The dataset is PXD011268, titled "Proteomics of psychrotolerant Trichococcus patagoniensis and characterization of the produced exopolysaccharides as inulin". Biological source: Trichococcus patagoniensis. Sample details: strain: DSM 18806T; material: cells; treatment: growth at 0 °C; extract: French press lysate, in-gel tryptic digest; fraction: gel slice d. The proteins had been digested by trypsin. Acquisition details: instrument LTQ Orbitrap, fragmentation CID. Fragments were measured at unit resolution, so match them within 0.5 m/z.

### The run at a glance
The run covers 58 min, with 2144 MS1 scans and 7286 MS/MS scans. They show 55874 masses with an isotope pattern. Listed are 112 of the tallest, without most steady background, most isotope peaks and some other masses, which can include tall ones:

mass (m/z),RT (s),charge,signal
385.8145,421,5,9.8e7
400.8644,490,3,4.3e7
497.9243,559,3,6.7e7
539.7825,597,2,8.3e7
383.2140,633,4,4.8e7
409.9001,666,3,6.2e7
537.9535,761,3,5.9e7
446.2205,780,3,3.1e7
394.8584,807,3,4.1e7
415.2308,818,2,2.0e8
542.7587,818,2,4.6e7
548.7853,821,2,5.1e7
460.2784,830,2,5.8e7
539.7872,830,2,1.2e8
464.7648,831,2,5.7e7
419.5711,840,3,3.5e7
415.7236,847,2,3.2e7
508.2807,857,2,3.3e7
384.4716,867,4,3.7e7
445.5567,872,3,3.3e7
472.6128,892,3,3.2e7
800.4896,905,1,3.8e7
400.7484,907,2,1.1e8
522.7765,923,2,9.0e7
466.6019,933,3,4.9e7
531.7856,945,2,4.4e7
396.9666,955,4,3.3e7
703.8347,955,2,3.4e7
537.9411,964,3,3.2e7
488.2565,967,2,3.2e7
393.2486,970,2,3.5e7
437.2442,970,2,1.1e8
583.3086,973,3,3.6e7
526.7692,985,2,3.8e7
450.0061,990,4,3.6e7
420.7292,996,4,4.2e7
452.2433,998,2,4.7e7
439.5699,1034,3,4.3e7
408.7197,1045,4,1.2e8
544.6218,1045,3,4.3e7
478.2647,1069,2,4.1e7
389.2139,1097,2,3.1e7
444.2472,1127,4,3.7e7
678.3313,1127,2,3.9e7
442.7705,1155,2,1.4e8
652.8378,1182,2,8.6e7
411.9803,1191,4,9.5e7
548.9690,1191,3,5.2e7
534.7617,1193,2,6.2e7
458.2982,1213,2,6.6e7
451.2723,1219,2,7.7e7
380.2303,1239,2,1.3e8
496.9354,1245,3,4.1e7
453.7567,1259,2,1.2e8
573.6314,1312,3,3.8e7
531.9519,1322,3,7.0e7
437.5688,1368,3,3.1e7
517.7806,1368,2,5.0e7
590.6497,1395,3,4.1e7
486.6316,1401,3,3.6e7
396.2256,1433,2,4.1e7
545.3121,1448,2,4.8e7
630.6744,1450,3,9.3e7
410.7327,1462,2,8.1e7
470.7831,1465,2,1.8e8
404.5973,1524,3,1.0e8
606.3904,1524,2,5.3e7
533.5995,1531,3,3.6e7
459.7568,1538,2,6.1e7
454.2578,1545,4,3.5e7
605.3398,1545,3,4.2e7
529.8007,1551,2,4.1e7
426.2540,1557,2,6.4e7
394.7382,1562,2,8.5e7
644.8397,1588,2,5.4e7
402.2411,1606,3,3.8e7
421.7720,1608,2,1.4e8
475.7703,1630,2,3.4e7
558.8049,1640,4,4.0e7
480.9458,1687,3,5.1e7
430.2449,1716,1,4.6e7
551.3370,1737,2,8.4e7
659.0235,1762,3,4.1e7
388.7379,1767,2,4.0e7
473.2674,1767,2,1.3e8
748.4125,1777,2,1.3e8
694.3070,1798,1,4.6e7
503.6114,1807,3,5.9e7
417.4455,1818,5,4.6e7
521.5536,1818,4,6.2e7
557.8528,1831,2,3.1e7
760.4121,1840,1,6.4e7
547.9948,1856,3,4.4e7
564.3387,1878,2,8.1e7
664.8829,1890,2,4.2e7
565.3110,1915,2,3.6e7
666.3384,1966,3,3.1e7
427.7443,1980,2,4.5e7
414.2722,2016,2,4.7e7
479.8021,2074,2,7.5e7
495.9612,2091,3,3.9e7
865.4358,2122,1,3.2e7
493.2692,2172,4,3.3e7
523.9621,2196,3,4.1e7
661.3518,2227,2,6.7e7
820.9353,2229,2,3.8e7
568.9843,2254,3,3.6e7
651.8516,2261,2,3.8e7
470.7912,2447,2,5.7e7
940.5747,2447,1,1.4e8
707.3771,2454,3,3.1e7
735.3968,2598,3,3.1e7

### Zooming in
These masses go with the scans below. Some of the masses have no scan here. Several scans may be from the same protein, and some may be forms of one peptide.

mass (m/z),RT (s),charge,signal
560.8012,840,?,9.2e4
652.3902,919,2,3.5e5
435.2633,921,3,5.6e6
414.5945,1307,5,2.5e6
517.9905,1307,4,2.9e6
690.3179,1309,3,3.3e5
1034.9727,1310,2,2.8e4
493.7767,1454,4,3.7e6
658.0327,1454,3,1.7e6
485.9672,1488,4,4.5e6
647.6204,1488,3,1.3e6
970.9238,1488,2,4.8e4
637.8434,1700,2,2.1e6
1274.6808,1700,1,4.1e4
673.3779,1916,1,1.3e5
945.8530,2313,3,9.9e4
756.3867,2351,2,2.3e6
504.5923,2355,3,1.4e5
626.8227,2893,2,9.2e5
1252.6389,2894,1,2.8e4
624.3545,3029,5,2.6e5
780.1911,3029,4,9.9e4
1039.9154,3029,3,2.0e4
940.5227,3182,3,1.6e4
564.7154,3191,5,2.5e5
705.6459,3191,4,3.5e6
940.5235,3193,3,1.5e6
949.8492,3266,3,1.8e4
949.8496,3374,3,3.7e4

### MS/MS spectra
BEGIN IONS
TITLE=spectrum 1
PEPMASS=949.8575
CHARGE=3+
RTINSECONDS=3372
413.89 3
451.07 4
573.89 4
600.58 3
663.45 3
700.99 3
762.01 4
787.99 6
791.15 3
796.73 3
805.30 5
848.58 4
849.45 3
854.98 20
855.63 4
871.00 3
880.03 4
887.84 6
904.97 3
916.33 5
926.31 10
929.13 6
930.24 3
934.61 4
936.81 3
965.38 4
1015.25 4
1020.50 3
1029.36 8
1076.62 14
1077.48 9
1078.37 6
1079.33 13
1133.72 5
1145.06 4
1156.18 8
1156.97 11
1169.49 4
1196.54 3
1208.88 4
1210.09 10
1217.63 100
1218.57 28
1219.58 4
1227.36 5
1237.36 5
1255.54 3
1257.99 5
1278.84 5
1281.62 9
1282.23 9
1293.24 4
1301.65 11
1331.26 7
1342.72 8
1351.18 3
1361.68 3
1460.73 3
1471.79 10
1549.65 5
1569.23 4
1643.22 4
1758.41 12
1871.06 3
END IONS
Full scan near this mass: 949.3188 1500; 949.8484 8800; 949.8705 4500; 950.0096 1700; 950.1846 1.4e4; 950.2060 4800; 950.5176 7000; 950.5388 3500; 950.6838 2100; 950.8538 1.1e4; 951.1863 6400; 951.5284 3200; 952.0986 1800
Peptide: SVVKPANPAILGMVNTVS[Formyl]HLVTSEEVK (more likely than not, 75%); else SVVKPANPAILGMVNTVSHLVTS[Formyl]EEVK (less likely, 5%)
Fragment assignments for the first candidate:
* 787.99 = b16-H2O++
* 854.98 = y24+++
* 1029.36 = b20++
* 1076.62 = y20++
* 1133.72 = y21++
* 1217.63 = y23++
* 1237.36 = b24++
* 1255.54 = y11
* 1278.84 = b13
* 1281.62 = y24++
* 1301.65 = b25++
* 1331.26 = y25++
* 1351.18 = b26++
* 1871.06 = y17

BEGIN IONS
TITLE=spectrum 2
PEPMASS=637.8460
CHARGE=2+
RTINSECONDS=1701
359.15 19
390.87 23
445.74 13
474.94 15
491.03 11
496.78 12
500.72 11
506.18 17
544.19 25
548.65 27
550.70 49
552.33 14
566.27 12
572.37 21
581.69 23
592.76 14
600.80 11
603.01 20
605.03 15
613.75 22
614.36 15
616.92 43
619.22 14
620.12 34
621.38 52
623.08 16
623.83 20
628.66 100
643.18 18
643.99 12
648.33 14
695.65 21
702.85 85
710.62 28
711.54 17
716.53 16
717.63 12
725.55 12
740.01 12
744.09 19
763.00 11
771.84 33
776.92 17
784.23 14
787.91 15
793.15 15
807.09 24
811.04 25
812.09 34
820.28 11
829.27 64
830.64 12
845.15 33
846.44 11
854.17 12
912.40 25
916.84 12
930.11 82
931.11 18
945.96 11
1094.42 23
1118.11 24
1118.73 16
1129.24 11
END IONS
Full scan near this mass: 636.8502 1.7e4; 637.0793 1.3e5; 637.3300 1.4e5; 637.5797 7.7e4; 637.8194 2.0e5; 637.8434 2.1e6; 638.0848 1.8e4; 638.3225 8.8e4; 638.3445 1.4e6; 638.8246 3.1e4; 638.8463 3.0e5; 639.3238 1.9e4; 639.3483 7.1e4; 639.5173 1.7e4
Peptide: GVGMTGEAAAGLIK (highly likely, 90%)
Fragment assignments:
* 445.74 = b5
* 474.94 = a6
* 628.66 = prec-H2O++
* 643.18 = y7
* 702.85 = b8
* 829.27 = y9
* 845.15 = b10
* 930.11 = y10
* 931.11 = y10 isotope

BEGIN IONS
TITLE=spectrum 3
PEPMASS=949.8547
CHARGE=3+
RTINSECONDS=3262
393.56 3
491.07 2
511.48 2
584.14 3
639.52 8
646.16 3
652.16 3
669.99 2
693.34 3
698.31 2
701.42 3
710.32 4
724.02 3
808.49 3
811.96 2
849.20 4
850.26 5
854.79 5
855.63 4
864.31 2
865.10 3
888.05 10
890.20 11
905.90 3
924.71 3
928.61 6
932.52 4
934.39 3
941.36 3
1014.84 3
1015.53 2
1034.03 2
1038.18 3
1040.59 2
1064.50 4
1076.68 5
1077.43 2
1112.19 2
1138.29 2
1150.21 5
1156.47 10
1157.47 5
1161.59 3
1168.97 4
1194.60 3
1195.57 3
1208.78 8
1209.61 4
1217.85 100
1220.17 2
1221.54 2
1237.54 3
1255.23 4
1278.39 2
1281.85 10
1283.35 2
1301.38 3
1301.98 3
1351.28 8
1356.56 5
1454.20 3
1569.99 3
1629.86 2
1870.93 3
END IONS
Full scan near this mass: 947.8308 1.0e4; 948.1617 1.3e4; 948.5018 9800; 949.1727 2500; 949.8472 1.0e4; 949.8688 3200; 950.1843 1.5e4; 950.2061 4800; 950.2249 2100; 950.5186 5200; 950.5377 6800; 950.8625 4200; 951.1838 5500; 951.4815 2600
Peptide: SVVKPANPAILGMVNTVSHLVTS[Formyl]EEVK (about even, 50%); else SVVKPANPAILGMVNTVSHLVT[Formyl]SEEVK (less likely, 35%)
Fragment assignments for the first candidate:
* 639.52 = b19+++ or b13++
* 864.31 = b9
* 888.05 = y25+++
* 890.20 = b18++
* 932.52 = y8
* 1064.50 = b21++
* 1076.68 = y20++
* 1156.47 = y10
* 1157.47 = y10 isotope
* 1168.97 = y22++
* 1217.85 = y23++
* 1281.85 = y24++
* 1351.28 = b26++
* 1356.56 = y12
* 1870.93 = y17

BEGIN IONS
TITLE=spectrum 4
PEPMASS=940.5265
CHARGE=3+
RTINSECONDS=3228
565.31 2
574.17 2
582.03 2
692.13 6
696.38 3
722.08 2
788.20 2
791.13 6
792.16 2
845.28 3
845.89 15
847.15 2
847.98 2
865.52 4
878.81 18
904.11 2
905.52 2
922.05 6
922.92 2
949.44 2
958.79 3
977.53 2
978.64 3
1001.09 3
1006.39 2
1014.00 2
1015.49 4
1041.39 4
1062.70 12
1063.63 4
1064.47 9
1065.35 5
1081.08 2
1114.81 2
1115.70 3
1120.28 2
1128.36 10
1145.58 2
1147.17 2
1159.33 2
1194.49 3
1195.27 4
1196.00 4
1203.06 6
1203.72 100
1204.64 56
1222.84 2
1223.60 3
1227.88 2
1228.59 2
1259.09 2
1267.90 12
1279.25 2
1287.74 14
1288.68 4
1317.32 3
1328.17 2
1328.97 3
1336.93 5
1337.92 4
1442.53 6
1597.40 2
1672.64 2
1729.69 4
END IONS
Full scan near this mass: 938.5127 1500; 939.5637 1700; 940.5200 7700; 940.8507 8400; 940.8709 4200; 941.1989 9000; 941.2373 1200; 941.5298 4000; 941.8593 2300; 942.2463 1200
Peptide: SVVKPANPAILGMVNTVSHLVTSEEVK (almost certain, 99%)
Fragment assignments:
* 692.13 = y6
* 791.13 = y7
* 792.16 = y7 isotope
* 878.81 = y25+++
* 922.05 = y17++
* 977.53 = b10
* 1041.39 = y9
* 1062.70 = y20++
* 1064.47 = b21++
* 1128.36 = y10
* 1194.49 = y23-H2O++
* 1203.72 = y23++
* 1267.90 = y24++
* 1287.74 = b25++
* 1328.17 = b26-H2O++
* 1442.53 = y13
* 1672.64 = y15
* 1729.69 = y16

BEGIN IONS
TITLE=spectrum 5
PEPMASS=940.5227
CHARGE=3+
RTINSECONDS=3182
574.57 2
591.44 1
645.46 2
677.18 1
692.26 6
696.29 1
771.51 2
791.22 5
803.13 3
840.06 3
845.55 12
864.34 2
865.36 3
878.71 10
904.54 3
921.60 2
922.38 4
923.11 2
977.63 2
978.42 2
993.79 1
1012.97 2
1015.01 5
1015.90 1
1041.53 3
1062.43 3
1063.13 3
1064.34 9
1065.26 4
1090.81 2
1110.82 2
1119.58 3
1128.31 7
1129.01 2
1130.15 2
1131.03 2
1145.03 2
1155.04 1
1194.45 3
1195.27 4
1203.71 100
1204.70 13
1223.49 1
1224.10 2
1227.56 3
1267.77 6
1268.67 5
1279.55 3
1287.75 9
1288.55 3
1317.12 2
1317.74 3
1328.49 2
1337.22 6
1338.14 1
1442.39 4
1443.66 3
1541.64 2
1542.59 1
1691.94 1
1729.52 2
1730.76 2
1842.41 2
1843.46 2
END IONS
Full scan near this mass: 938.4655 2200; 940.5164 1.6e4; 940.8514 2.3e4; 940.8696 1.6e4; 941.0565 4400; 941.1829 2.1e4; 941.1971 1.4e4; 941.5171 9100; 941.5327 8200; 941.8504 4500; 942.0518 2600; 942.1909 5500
Same precursor as scan 4. Recurring here: that scan's b25++, y6, y7, y9, y10, y23++, y24++ and y25+++.
Peptide: SVVKPANPAILGMVNTVSHLVTSEEVK (almost certain, 99%)
Fragment assignments:
* 692.26 = y6
* 791.22 = y7
* 845.55 = y24+++
* 865.36 = y16++
* 878.71 = y25+++
* 904.54 = y8
* 1015.01 = b20++
* 1041.53 = y9
* 1064.34 = b21++
* 1128.31 = y10
* 1203.71 = y23++
* 1227.56 = y11
* 1267.77 = y24++
* 1287.75 = b25++
* 1317.12 = y25++
* 1328.49 = y12
* 1337.22 = b26++
* 1541.64 = y14
* 1542.59 = y14 isotope

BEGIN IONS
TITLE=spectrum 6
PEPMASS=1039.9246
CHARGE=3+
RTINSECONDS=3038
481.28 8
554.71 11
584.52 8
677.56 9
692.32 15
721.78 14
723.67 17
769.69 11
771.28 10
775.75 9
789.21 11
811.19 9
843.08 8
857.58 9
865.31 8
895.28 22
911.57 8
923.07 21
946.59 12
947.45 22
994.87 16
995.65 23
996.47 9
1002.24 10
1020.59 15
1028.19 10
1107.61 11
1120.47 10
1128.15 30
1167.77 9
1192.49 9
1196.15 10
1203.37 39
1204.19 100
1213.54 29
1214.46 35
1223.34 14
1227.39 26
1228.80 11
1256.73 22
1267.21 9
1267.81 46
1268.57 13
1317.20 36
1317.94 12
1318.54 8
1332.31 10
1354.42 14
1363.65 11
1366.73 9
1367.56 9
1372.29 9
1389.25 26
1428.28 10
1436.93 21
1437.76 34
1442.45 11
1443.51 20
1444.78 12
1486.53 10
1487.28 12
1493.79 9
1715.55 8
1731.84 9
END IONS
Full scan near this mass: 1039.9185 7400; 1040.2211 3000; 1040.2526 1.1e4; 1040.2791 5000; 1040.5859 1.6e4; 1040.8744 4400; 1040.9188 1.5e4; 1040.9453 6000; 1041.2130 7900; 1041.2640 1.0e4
Against scan 4, the neutral mass is about 298.19 Da heavier. The peaks in common include that scan's y6, y23++ and y24++. Shifted by that mass, divided by the ion's charge: scan 4's b21++ to 1213.54 (b24++ here), b25++ to 1436.93 (b28++ here).
Peptide: IGKSVVKPANPAILGMVNTVSHLVTSEEVK (almost certain, 99%)
Fragment assignments:
* 584.52 = b6
* 692.32 = y6
* 723.67 = b15++
* 789.21 = b16++
* 843.08 = b25+++
* 865.31 = y16++
* 911.57 = y26+++
* 995.65 = b20++
* 1107.61 = b22++
* 1203.37 = y23++
* 1213.54 = b24++
* 1227.39 = y11
* 1267.81 = y24++
* 1317.20 = y25++
* 1366.73 = y26++
* 1372.29 = b27++
* 1436.93 = b28++
* 1486.53 = b29++

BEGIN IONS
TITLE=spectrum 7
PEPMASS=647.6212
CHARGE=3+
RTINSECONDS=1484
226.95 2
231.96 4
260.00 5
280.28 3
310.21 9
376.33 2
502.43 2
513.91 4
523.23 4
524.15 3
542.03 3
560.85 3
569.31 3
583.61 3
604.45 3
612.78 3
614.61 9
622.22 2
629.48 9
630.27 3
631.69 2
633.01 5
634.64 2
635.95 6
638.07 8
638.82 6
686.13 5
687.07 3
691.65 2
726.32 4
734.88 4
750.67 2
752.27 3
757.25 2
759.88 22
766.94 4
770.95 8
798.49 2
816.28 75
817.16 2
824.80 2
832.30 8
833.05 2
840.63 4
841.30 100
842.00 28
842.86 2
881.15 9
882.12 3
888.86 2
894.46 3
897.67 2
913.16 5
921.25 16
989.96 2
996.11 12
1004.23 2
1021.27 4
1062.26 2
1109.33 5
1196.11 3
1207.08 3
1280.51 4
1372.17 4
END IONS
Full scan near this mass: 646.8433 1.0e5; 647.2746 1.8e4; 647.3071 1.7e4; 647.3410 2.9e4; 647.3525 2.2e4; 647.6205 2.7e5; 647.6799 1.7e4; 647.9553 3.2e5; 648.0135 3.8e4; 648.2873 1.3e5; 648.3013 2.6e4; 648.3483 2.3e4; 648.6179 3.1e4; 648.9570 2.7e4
Peptide: VC[Carbamidomethyl]YFC[Carbamidomethyl]ANHIDHVDYK (almost certain, 99%)
Fragment assignments:
* 260.00 = b2
* 310.21 = y2
* 513.91 = y8++
* 614.61 = y14+++
* 759.88 = y12++
* 816.28 = b13++
* 832.30 = y13-H2O++
* 841.30 = y13++
* 921.25 = y14++
* 1280.51 = b10

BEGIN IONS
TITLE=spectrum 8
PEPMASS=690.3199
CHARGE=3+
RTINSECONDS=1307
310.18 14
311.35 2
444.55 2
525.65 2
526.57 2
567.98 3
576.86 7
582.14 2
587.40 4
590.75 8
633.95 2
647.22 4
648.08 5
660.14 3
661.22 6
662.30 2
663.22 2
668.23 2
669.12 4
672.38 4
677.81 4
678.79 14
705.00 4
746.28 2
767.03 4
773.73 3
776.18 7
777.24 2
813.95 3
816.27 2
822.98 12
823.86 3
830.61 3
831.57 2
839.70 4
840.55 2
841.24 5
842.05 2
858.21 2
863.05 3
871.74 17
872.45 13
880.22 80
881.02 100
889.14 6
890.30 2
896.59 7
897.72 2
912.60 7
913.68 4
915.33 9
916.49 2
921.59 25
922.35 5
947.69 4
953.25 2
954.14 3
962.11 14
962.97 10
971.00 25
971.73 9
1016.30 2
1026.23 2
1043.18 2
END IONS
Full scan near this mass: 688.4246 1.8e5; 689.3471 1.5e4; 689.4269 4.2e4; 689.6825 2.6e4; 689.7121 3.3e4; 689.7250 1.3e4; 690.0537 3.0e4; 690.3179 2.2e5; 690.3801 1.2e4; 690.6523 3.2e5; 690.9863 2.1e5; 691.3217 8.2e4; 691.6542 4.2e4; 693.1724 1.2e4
Relative to scan 7, this peptide measures about 128.10 Da heavier. The peaks in common include that scan's y2 and y14++. Moved by the same mass, divided by the ion's charge: scan 7's b13++ to 880.22 (b14++ here).
Peptide: KVC[Carbamidomethyl]YFC[Carbamidomethyl]ANHIDHVDYK (almost certain, 99%)
Fragment assignments:
* 310.18 = y2
* 590.75 = b9++
* 647.22 = b10++
* 661.22 = y5
* 662.30 = y5 isotope
* 776.18 = y6
* 777.24 = y6 isotope
* 822.98 = b13++
* 858.21 = b6
* 871.74 = b14-NH3++ or b14-H2O++
* 880.22 = b14++
* 921.59 = y14++
* 962.11 = b15++ or y15-H2O++
* 971.00 = y15++

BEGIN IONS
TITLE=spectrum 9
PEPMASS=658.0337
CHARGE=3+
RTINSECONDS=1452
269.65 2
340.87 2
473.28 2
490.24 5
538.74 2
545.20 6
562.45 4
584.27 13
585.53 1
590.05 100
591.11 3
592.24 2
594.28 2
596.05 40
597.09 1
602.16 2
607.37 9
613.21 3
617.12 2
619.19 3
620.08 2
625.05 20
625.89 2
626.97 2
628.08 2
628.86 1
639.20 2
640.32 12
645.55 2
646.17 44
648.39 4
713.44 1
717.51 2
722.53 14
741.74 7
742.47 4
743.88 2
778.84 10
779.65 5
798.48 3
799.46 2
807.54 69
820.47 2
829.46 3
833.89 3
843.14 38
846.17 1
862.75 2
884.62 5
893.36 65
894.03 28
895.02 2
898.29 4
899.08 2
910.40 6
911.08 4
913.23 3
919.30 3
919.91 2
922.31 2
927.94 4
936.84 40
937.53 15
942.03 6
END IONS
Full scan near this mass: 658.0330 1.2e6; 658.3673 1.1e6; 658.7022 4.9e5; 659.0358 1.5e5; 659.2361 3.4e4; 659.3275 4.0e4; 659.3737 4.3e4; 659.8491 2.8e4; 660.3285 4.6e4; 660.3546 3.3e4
Peptide: VSTAGLQILAKREDQNTK (almost certain, 99%)
Fragment assignments:
* 490.24 = y4
* 545.20 = y9++
* 596.05 = y16+++
* 625.05 = y17+++
* 640.32 = b7-NH3
* 722.53 = y12++
* 778.84 = y13++
* 807.54 = y14++
* 843.14 = y15++
* 893.36 = y16++
* 936.84 = y17++

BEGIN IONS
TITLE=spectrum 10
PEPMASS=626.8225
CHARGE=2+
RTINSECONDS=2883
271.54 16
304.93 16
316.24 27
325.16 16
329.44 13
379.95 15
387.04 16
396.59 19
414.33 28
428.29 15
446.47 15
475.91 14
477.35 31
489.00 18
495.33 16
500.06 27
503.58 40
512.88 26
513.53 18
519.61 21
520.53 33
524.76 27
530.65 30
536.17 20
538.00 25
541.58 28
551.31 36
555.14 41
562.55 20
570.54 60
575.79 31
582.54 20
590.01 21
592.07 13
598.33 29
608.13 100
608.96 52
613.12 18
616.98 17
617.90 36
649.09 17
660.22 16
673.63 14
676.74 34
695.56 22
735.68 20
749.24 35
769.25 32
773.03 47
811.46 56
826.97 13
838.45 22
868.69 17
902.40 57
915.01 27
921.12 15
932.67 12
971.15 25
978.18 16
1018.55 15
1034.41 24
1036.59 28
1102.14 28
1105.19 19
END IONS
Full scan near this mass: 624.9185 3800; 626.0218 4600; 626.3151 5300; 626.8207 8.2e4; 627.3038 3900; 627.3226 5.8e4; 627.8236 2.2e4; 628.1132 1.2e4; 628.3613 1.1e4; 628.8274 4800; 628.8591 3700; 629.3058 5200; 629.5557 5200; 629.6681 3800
Peptide: IMALM[Oxidation]PFTLAE (highly likely, 85%)
Fragment assignments:
* 316.24 = b3
* 617.90 = prec-H2O++
* 1034.41 = b9

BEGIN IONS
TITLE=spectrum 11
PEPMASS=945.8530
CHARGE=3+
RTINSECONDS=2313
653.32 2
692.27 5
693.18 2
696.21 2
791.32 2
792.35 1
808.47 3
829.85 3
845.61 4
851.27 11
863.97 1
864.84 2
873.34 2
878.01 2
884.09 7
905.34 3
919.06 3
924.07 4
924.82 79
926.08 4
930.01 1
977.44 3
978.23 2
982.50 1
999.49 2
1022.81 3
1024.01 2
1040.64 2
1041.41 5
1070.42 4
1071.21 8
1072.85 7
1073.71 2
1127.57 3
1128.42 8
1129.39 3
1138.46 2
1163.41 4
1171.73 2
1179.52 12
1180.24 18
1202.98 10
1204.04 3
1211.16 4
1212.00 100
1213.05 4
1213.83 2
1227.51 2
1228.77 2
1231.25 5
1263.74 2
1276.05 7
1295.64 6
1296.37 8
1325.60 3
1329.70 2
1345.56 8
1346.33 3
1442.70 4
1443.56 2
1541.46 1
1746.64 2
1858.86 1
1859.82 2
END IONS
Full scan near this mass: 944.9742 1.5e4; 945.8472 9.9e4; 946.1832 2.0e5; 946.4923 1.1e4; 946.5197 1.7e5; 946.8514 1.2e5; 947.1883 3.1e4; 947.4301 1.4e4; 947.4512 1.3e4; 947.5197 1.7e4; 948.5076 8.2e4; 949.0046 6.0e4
Compared with scan 4, this peptide measures about 15.98 Da heavier. The peaks in common include scan 4's y6, y7, y9, y10 and y13. Shifted by that mass, divided by the ion's charge: scan 4's b25++ to 1295.64, y20++ to 1070.42, y23++ to 1212.00.
Peptide: SVVKPANPAILGM[Oxidation]VNTVSHLVTSEEVK (almost certain, 99%)
Fragment assignments:
* 692.27 = y6
* 693.18 = y6 isotope
* 696.21 = b7
* 791.32 = y7
* 792.35 = y7 isotope
* 851.27 = y24+++
* 873.34 = y16++
* 1041.41 = y9
* 1070.42 = y20++
* 1127.57 = y21++
* 1128.42 = y10
* 1129.39 = y10 isotope
* 1202.98 = y23-NH3++ or y23-H2O++
* 1212.00 = y23++
* 1231.25 = b24++
* 1295.64 = b25++
* 1442.70 = y13
* 1443.56 = y13 isotope
* 1858.86 = y17
* 1859.82 = y17 isotope

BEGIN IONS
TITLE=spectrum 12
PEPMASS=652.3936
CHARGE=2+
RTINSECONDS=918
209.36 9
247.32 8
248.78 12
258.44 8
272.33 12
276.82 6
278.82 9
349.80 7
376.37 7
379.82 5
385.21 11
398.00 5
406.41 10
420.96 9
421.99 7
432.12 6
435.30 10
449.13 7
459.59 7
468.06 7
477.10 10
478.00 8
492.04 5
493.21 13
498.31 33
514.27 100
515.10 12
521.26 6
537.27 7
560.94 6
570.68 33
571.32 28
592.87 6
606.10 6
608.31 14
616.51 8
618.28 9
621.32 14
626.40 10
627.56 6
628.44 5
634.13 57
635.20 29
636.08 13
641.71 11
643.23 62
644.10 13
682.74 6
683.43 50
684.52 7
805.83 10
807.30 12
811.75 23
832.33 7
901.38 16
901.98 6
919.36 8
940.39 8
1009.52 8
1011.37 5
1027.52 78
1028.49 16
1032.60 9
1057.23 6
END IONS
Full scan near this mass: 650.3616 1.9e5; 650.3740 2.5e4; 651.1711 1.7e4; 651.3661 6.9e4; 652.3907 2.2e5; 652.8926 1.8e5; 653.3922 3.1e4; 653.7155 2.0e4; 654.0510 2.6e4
Peptide: YISEKGKILPR (almost certain, 99%)
Fragment assignments:
* 385.21 = y3
* 406.41 = y7++
* 493.21 = b4
* 498.31 = y4
* 514.27 = y9++
* 570.68 = y10++
* 621.32 = b5
* 626.40 = y5
* 643.23 = prec-H2O++
* 683.43 = y6
* 684.52 = y6 isotope
* 919.36 = b8
* 1027.52 = y9
* 1028.49 = y9 isotope
* 1032.60 = b9

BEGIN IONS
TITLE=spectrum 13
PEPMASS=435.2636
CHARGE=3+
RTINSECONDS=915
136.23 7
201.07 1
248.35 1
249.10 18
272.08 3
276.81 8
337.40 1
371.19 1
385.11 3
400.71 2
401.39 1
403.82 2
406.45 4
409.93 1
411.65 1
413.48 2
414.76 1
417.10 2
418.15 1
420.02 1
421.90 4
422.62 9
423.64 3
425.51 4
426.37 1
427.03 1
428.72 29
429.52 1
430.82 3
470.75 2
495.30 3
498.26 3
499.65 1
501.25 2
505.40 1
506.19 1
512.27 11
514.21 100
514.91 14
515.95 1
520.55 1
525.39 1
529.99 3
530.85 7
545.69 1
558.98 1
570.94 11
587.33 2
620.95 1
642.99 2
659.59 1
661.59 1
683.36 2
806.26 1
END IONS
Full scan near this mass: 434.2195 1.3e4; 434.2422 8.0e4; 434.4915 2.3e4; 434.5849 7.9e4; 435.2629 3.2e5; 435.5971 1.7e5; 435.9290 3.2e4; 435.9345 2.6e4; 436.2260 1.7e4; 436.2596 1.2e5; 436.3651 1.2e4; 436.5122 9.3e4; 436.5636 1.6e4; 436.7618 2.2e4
The same neutral mass as scan 12, in a different charge state and at about the same time. The peaks in common include scan 12's y3, y4, y7++, y9++ and y10++.
Peptide: YISEKGKILPR (almost certain, 99%)
Fragment assignments:
* 249.10 = a2
* 272.08 = y2
* 276.81 = b2
* 385.11 = y3
* 406.45 = y7++
* 470.75 = y8++
* 498.26 = y4
* 514.21 = y9++
* 570.94 = y10++

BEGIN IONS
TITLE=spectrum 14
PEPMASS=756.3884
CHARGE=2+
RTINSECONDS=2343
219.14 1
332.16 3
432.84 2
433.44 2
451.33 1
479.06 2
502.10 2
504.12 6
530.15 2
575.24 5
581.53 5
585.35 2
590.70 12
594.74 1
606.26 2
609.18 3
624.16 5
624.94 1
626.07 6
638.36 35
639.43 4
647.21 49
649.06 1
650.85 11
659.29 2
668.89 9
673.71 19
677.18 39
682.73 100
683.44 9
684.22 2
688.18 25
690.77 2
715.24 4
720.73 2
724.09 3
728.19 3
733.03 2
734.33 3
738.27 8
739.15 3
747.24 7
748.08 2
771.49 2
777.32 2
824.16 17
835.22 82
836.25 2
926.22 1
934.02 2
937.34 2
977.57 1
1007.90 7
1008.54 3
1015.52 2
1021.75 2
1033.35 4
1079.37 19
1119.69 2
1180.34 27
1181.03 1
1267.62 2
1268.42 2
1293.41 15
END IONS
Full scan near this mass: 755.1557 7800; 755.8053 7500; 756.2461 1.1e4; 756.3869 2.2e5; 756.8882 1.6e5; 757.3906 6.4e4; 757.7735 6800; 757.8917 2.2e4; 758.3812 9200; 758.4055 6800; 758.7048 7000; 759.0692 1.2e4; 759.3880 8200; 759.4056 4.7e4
Peptide: SRIM[Oxidation]ALM[Oxidation]PFTLAE (almost certain, 99%)
Fragment assignments:
* 332.16 = y3
* 504.12 = b4
* 575.24 = b5
* 590.70 = b10++
* 638.36 = b11-H2O++
* 647.21 = b11++
* 659.29 = y6-H2O
* 673.71 = b12-H2O++
* 677.18 = y6
* 682.73 = b12++
* 688.18 = b6
* 747.24 = prec-H2O++
* 824.16 = y7
* 835.22 = b7
* 836.25 = b7 isotope
* 937.34 = y8
* 1079.37 = b9
* 1180.34 = b10
* 1293.41 = b11

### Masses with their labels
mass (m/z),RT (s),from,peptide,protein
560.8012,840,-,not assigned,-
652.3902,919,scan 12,YISEKGKILPR,rpsR
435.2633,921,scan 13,YISEKGKILPR,rpsR
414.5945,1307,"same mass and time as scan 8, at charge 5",KVC[Carbamidomethyl]YFC[Carbamidomethyl]ANHIDHVDYK,rpsR
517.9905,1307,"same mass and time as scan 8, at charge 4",KVC[Carbamidomethyl]YFC[Carbamidomethyl]ANHIDHVDYK,rpsR
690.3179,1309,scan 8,KVC[Carbamidomethyl]YFC[Carbamidomethyl]ANHIDHVDYK,rpsR
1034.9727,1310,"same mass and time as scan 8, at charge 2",KVC[Carbamidomethyl]YFC[Carbamidomethyl]ANHIDHVDYK,rpsR
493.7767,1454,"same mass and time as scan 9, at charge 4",VSTAGLQILAKREDQNTK,V/A-type H+-transporting ATPase subunit K (A0A2T5IRF5)
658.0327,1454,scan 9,VSTAGLQILAKREDQNTK,V/A-type H+-transporting ATPase subunit K (A0A2T5IRF5)
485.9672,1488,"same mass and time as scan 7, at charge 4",VC[Carbamidomethyl]YFC[Carbamidomethyl]ANHIDHVDYK,rpsR
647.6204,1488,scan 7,VC[Carbamidomethyl]YFC[Carbamidomethyl]ANHIDHVDYK,rpsR
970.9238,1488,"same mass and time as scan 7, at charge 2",VC[Carbamidomethyl]YFC[Carbamidomethyl]ANHIDHVDYK,rpsR
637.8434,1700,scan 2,GVGMTGEAAAGLIK,V/A-type H+-transporting ATPase subunit K (A0A2T5IRF5)
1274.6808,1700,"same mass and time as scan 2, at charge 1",GVGMTGEAAAGLIK,V/A-type H+-transporting ATPase subunit K (A0A2T5IRF5)
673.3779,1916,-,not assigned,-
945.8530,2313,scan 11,SVVKPANPAILGM[Oxidation]VNTVSHLVTSEEVK,rpmD
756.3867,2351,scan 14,SRIM[Oxidation]ALM[Oxidation]PFTLAE,rpsR
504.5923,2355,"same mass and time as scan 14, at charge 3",SRIM[Oxidation]ALM[Oxidation]PFTLAE,rpsR
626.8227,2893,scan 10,IMALM[Oxidation]PFTLAE,rpsR
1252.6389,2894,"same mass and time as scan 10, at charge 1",IMALM[Oxidation]PFTLAE,rpsR
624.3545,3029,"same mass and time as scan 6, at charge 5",IGKSVVKPANPAILGMVNTVSHLVTSEEVK,rpmD
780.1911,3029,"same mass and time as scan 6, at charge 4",IGKSVVKPANPAILGMVNTVSHLVTSEEVK,rpmD
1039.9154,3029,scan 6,IGKSVVKPANPAILGMVNTVSHLVTSEEVK,rpmD
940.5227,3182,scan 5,SVVKPANPAILGMVNTVSHLVTSEEVK,rpmD
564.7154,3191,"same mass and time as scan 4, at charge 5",SVVKPANPAILGMVNTVSHLVTSEEVK,rpmD
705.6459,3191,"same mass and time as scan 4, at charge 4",SVVKPANPAILGMVNTVSHLVTSEEVK,rpmD
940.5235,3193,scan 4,SVVKPANPAILGMVNTVSHLVTSEEVK,rpmD
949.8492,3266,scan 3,SVVKPANPAILGMVNTVSHLVTS[Formyl]EEVK (site uncertain),rpmD
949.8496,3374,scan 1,SVVKPANPAILGMVNTVS[Formyl]HLVTSEEVK (uncertain),"rpmD, if the peptide is right"

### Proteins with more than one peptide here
- Scans 2 and 9: 2 peptides of V/A-type H+-transporting ATPase subunit K (C8U37_101250, A0A2T5IRF5). These scans cover residues 38-51 and 118-135 of its 161 residues.
- Scans 3, 4, 5, 6 and 11: 2 peptides of Large ribosomal subunit protein uL30 (rpmD, A0A2T5IP65). These scans cover residues 31-60 of its 60 residues. Scan 1 may belong here too.
- Scans 7, 8, 10, 12, 13 and 14: 5 peptides of Small ribosomal subunit protein bS18 (rpsR, A0A2T5III7). These scans cover residues 15-30, 38-48 and 68-80 of its 80 residues.